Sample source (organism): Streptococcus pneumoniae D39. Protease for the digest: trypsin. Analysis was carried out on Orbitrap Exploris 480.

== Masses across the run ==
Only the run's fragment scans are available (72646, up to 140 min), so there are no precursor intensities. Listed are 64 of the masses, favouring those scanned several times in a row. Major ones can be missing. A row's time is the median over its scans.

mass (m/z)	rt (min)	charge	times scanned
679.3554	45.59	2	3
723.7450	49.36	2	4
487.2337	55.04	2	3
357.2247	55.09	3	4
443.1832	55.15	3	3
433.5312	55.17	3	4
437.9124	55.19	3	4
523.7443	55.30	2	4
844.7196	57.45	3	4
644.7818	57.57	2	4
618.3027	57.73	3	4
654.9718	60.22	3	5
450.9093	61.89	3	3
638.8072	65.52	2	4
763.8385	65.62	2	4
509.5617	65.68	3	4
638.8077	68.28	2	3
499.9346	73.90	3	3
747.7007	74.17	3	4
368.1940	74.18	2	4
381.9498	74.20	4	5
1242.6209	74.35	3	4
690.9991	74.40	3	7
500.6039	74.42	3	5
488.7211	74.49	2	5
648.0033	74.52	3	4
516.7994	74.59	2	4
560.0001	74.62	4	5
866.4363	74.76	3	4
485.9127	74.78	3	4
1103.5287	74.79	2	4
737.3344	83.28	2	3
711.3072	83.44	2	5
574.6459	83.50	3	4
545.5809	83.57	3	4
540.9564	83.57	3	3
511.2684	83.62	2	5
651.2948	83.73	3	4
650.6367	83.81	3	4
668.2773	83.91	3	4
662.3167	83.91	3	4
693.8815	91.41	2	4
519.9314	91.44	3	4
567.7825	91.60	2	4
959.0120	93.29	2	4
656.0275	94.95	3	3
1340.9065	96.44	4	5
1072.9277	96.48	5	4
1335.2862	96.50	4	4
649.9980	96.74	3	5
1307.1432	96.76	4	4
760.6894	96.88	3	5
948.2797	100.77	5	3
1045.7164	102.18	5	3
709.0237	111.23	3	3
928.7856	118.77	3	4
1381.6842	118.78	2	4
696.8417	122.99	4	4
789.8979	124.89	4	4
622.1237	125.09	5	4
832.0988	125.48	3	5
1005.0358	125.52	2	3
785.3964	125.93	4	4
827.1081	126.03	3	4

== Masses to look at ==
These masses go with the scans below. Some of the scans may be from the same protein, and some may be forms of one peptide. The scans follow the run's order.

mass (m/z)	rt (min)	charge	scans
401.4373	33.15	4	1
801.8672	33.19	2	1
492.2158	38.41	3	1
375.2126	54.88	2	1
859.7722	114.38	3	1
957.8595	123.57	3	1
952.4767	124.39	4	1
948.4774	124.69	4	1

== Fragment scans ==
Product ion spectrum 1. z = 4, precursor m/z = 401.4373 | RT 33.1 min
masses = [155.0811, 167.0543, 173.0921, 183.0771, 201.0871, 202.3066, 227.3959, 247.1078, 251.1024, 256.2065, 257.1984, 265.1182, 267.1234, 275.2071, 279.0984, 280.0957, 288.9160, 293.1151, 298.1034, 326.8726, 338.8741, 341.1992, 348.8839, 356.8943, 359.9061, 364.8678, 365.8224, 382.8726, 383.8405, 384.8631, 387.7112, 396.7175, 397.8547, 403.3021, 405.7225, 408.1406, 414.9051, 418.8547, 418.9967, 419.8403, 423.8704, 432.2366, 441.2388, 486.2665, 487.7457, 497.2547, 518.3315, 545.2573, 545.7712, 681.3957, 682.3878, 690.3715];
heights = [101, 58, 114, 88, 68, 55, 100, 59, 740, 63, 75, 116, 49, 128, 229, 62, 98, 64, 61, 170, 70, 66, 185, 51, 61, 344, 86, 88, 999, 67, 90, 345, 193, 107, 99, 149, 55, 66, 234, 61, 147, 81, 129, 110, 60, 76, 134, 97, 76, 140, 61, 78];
Interpretation: DYEANEAEYDKKK (confident)
Peaks accounted for: 251.1024 a2; 257.1984 y2-18; 275.2071 y2; 279.0984 b2; 341.1992 y5(2+); 396.7175 y6-18(2+); 403.3021 y3; 405.7225 y6(2+); 408.1406 b3; 432.2366 y7-18(2+); 441.2388 y7(2+); 497.2547 y8-17(2+); 518.3315 y4; 681.3957 y5

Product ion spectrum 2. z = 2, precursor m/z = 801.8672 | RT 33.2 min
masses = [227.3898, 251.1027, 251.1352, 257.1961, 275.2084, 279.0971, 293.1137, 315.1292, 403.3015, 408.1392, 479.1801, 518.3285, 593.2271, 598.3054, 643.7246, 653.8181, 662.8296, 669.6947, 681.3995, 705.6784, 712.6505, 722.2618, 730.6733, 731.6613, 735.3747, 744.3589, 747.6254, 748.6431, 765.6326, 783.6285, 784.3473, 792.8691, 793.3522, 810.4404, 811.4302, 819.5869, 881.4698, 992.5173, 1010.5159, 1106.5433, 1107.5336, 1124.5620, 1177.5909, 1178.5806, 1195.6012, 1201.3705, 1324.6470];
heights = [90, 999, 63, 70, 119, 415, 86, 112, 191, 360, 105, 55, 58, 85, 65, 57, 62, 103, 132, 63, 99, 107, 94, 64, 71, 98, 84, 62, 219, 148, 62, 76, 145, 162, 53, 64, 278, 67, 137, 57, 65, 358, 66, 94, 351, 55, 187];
Same neutral mass as scan 1, in a different charge state and at about the same time. The peaks in common include scan 1's b2, b3, y2, y3, y4 and y5.
Interpretation: DYEANEAEYDKKK (confident)
Peaks accounted for: 251.1027 a2; 257.1961 y2-18; 275.2084 y2; 279.0971 b2; 293.1137 internal YE; 315.1292 internal EAN; 403.3015 y3; 408.1392 b3; 479.1801 b4; 518.3285 y4; 593.2271 b5; 598.3054 y10(2+); 653.8181 y11-18(2+); 662.8296 y11(2+); 681.3995 y5; 722.2618 b6; 744.3589 y12(2+); 792.8691 parent-18(2+); 793.3522 parent-17(2+); 810.4404 y6; 881.4698 y7; 992.5173 y8-18; 1010.5159 y8; 1106.5433 y9-18; 1107.5336 y9-17; 1124.5620 y9; 1177.5909 y10-18; 1178.5806 y10-17; 1195.6012 y10; 1324.6470 y11

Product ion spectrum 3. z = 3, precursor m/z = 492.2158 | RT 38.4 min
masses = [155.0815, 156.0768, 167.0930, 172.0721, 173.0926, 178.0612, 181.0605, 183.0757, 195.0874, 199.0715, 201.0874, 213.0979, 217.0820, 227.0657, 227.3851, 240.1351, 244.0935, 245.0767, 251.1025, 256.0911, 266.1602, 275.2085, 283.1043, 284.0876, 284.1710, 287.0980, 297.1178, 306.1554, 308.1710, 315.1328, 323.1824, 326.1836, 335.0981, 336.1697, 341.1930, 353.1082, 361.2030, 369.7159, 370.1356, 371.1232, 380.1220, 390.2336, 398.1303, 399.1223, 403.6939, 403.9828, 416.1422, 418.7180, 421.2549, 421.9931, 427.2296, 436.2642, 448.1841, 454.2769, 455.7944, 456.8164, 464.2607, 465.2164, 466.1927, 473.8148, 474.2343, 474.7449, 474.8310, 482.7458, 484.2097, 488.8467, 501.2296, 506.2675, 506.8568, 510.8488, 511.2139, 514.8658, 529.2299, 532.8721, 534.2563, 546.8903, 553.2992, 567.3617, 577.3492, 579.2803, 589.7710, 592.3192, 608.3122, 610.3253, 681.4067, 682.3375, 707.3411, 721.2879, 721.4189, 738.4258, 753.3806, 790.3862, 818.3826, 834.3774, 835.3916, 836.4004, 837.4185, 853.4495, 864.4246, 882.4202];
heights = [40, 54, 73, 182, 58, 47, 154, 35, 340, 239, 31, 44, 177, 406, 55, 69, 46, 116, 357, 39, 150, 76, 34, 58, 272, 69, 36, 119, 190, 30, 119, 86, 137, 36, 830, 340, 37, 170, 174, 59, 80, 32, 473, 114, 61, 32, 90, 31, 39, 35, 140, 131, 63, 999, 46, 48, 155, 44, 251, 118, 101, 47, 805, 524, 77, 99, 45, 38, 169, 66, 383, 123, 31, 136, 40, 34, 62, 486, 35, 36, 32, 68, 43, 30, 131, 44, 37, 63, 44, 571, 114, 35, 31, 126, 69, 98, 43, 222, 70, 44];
Relative to scan 2, this peptide measures about 128.09 Da lighter. Shared peaks include scan 2's y2. Shifted by that mass: that scan's y4 to 390.2336 (y3 here), y5 to 553.2992 (y4 here), y6 to 682.3375 (y5 here), y7 to 753.3806 (y6 here), y8 to 882.4202 (y7 here).
Interpretation: DYEANEAEYDKK (probable)
Peaks accounted for: 251.1025 a2; 275.2085 y2; 390.2336 y3; 534.2563 y9(2+); 553.2992 y4; 589.7710 y10-18(2+); 682.3375 y5; 753.3806 y6; 882.4202 y7
Looks chimeric with: EDGNILGHK (2+, m/z 491.75): 245.0767 b2; 284.1710 y2; 341.1930 y3; 416.1422 b4; 454.2769 y4; 529.2299 b5; 567.3617 y5; 681.4067 y6; 738.4258 y7; 853.4495 y8

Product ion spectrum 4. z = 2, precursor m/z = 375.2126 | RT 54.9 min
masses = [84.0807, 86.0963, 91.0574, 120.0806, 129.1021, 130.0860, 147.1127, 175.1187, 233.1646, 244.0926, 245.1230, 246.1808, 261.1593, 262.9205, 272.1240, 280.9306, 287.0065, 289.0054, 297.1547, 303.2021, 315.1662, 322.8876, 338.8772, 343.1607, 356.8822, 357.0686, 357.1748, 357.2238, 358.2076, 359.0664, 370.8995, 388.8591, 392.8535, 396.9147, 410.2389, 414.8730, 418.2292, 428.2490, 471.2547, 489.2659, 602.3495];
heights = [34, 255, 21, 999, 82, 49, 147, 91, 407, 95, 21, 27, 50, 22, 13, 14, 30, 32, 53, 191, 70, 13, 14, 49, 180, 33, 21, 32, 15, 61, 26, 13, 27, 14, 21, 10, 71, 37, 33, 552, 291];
Interpretation: FLADGVK (confident)
Peaks accounted for: 84.0807 immonium K-17; 86.0963 immonium L/I; 120.0806 immonium F; 129.1021 y1-18; 130.0860 y1-17; 147.1127 y1; 233.1646 a2; 244.0926 internal ADG; 246.1808 y2; 261.1593 b2; 272.1240 internal DGV; 303.2021 y3; 343.1607 internal ADGV; 357.1748 internal LADG; 418.2292 y4; 471.2547 y5-18; 489.2659 y5; 602.3495 y6

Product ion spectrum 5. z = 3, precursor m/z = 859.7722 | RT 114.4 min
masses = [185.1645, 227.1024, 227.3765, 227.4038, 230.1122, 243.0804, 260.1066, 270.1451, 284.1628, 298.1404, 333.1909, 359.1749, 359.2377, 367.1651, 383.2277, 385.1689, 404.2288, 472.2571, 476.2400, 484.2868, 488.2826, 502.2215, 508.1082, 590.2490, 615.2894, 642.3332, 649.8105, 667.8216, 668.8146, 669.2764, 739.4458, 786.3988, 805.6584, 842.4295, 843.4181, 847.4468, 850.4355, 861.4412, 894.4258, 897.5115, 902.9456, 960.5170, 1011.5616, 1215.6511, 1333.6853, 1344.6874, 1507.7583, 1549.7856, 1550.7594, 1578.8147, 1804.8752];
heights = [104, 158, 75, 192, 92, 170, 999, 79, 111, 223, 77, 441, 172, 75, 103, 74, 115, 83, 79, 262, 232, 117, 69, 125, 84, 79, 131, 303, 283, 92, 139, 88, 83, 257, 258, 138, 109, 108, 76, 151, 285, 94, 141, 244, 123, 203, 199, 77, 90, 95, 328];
Interpretation: MQVISTLPEAYEGFNGTAAIHLSK (confident)
Peaks accounted for: 227.1024 internal PE; 230.1122 internal GTA; 243.0804 b2-17; 260.1066 b2; 298.1404 internal PEA; 359.1749 b3; 472.2571 b4; 484.2868 y4; 590.2490 internal PEAYE; 642.3332 b6-18; 739.4458 y7; 894.4258 y17-17(2+); 897.5115 y9; 902.9456 y17(2+); 1011.5616 y10; 1215.6511 y12; 1344.6874 y13; 1507.7583 y14; 1578.8147 y15; 1804.8752 y17

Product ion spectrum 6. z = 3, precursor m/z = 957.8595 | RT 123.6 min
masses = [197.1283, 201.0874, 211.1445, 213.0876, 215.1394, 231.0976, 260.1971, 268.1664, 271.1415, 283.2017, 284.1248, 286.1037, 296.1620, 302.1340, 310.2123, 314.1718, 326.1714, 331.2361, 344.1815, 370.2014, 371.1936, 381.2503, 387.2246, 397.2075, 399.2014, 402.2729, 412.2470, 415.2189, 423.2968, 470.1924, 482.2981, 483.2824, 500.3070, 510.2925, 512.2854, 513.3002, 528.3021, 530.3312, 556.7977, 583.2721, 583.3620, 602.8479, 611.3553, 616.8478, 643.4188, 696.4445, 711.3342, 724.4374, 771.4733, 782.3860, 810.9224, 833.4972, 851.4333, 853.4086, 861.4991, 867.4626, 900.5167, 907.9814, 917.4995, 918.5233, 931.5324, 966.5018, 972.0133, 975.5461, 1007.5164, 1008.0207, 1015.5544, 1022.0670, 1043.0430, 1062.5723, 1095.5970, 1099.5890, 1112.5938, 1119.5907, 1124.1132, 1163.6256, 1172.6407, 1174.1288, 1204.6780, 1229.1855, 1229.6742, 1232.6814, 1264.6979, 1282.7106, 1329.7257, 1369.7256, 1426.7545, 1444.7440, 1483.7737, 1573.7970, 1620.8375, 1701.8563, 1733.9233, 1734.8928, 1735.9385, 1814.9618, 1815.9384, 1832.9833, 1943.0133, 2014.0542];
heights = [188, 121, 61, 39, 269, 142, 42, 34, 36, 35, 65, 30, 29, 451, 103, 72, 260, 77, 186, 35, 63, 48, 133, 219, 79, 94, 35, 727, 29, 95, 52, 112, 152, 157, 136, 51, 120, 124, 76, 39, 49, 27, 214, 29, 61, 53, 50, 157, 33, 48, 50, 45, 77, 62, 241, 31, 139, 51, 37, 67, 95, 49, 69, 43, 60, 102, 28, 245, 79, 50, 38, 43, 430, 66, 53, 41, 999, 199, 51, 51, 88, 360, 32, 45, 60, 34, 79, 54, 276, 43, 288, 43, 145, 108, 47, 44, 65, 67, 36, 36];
Interpretation: LTEALPGFPIVLHGGSGIPDEQIQAAIK (confident)
Peaks accounted for: 197.1283 b2-18; 201.0874 internal EA; 211.1445 internal LP; 213.0876 internal PD; 215.1394 b2; 231.0976 internal TE; 260.1971 y2; 268.1664 internal LPG; 271.1415 internal QAA; 284.1248 internal TEA-18; 296.1620 internal EAL-18; 302.1340 internal TEA; 310.2123 internal PIV; 314.1718 internal EAL; 326.1714 b3-18; 331.2361 y3; 344.1815 b3; 371.1936 internal EQI; 387.2246 a4; 397.2075 b4-18; 399.2014 internal PGFP; 402.2729 y4; 415.2189 b4; 423.2968 internal PIVL; 470.1924 internal PDEQ; 500.3070 a5; 510.2925 b5-18; 512.2854 internal PGFPI; 513.3002 y5-17; 528.3021 b5; 530.3312 y5; 556.7977 y10(2+); 583.2721 internal PDEQI; 611.3553 internal PGFPIV; 643.4188 y6; 711.3342 internal PDEQIQ; 771.4733 y7; 810.9224 y16(2+); 867.4626 y17(2+); 900.5167 y8; 1015.5544 y9; 1022.0670 y20(2+); 1095.5970 y21(2+); 1112.5938 y10; 1124.1132 y22(2+); 1163.6256 y23-18(2+); 1172.6407 y23(2+); 1229.1855 y24(2+); 1264.6979 y25(2+); 1282.7106 y12; 1369.7256 y13; 1426.7545 y14; 1483.7737 y15; 1620.8375 y16; 1733.9233 y17; 1814.9618 y18-18; 1832.9833 y18

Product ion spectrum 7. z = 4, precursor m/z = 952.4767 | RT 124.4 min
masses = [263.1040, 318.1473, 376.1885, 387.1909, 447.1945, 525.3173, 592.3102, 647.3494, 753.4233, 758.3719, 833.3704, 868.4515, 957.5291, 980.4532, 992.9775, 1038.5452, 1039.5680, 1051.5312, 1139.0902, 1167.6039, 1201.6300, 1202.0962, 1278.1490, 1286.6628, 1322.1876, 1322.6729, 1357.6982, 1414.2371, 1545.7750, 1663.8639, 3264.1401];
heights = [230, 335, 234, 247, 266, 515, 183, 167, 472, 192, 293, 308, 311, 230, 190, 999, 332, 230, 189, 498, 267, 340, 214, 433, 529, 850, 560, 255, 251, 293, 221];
Interpretation: AM(ox)VETGIDFLAAGIGNIHGPYPVNWEGLDLDHLQK (probable)
Peaks accounted for: 263.1040 internal DF; 318.1473 b3; 376.1885 internal IDF; 387.1909 internal VETG; 447.1945 b4; 525.3173 y4; 753.4233 y6; 833.3704 b8; 868.4515 y7; 980.4532 b9; 1038.5452 y9; 1167.6039 y10; 1278.1490 y23-17(2+); 1286.6628 y23(2+); 1322.1876 y24(2+); 1357.6982 y25(2+); 1414.2371 y26(2+); 1663.8639 y14

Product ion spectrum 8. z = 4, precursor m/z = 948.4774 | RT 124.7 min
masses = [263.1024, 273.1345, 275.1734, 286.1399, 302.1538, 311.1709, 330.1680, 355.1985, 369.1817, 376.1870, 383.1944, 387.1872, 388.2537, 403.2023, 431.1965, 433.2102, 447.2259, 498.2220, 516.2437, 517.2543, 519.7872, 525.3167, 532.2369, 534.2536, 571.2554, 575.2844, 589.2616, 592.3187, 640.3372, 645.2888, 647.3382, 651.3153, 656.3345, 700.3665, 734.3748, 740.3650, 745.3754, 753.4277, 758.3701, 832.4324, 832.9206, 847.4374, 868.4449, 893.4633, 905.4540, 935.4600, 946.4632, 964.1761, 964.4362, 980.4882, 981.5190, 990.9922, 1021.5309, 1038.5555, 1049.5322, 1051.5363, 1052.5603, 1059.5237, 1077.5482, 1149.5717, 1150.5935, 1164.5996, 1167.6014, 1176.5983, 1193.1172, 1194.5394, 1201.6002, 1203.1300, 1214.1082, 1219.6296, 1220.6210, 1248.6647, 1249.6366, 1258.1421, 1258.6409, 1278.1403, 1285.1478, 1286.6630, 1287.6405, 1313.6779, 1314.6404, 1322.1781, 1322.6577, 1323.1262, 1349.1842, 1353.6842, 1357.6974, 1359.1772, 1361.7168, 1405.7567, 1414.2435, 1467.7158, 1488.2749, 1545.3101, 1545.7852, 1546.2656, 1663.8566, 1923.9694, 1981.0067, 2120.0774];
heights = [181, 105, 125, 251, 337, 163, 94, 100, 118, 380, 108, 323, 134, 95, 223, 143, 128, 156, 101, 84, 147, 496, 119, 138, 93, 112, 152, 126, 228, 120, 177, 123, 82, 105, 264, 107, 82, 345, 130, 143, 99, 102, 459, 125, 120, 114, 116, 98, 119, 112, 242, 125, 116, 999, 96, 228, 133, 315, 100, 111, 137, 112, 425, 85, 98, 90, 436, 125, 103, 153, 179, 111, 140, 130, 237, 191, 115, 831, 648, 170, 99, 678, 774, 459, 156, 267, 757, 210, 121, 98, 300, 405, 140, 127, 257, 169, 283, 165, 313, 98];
Relative to scan 7, this peptide measures about 16.00 Da lighter. Shared peaks include that scan's y7, y9, y10, y14, y23(2+), y24(2+), y25(2+) and y26(2+). Moved by the same mass: that scan's b3 to 302.1538, b4 to 431.1965, b9 to 964.4362.
Interpretation: AMVETGIDFLAAGIGNIHGPYPVNWEGLDLDHLQK (confident)
Peaks accounted for: 263.1024 internal DF; 275.1734 y2; 286.1399 internal GID; 302.1538 b3; 311.1709 internal PVN; 330.1680 internal VET; 376.1870 internal IDF; 387.1872 internal VETG; 388.2537 y3; 403.2023 a4; 431.1965 b4; 433.2102 internal GIDF; 447.2259 internal DFLA; 519.7872 y9(2+); 525.3167 y4; 532.2369 b5; 571.2554 b6-18; 589.2616 b6; 640.3372 y5; 734.3748 y12(2+); 753.4277 y6; 832.4324 y14(2+); 868.4449 y7; 905.4540 y25(3+); 964.4362 b9; 981.5190 y8; 990.9922 y17(2+); 1021.5309 y9-17; 1038.5555 y9; 1049.5322 a10; 1059.5237 y18(2+); 1077.5482 b10; 1149.5717 y10-18; 1150.5935 y10-17; 1167.6014 y10; 1201.6002 y21(2+); 1219.6296 b24(2+); 1249.6366 y22-17(2+); 1258.1421 y22(2+); 1258.6409 y22(2+) isotope; 1278.1403 y23-17(2+); 1286.6630 y23(2+); 1313.6779 y24-17(2+); 1322.1781 y24(2+); 1349.1842 y25-17(2+); 1353.6842 y11; 1357.6974 y25(2+); 1414.2435 y26(2+); 1467.7158 y12; 1663.8566 y14; 1923.9694 y16; 1981.0067 y17

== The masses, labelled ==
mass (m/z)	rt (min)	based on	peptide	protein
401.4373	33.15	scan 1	DYEANEAEYDKKK	fba
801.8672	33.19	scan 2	DYEANEAEYDKKK	fba
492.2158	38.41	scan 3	DYEANEAEYDKK	fba
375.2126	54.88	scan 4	FLADGVK	fba
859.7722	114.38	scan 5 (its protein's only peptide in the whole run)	MQVISTLPEAYEGFNGTAAIHLSK	3-carboxymuconate cyclase (A0A0H2ZL92) (rests on one peptide)
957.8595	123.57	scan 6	LTEALPGFPIVLHGGSGIPDEQIQAAIK	fba
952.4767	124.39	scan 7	AM(ox)VETGIDFLAAGIGNIHGPYPVNWEGLDLDHLQK	fba
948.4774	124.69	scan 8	AMVETGIDFLAAGIGNIHGPYPVNWEGLDLDHLQK	fba

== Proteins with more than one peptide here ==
- Scans 1, 2, 3, 4, 6, 7 and 8: 5 peptides of Fructose-bisphosphate aldolase (fba, P0A4S1). These scans cover residues 161-223, 249-261 and 268-274 of its 293 residues.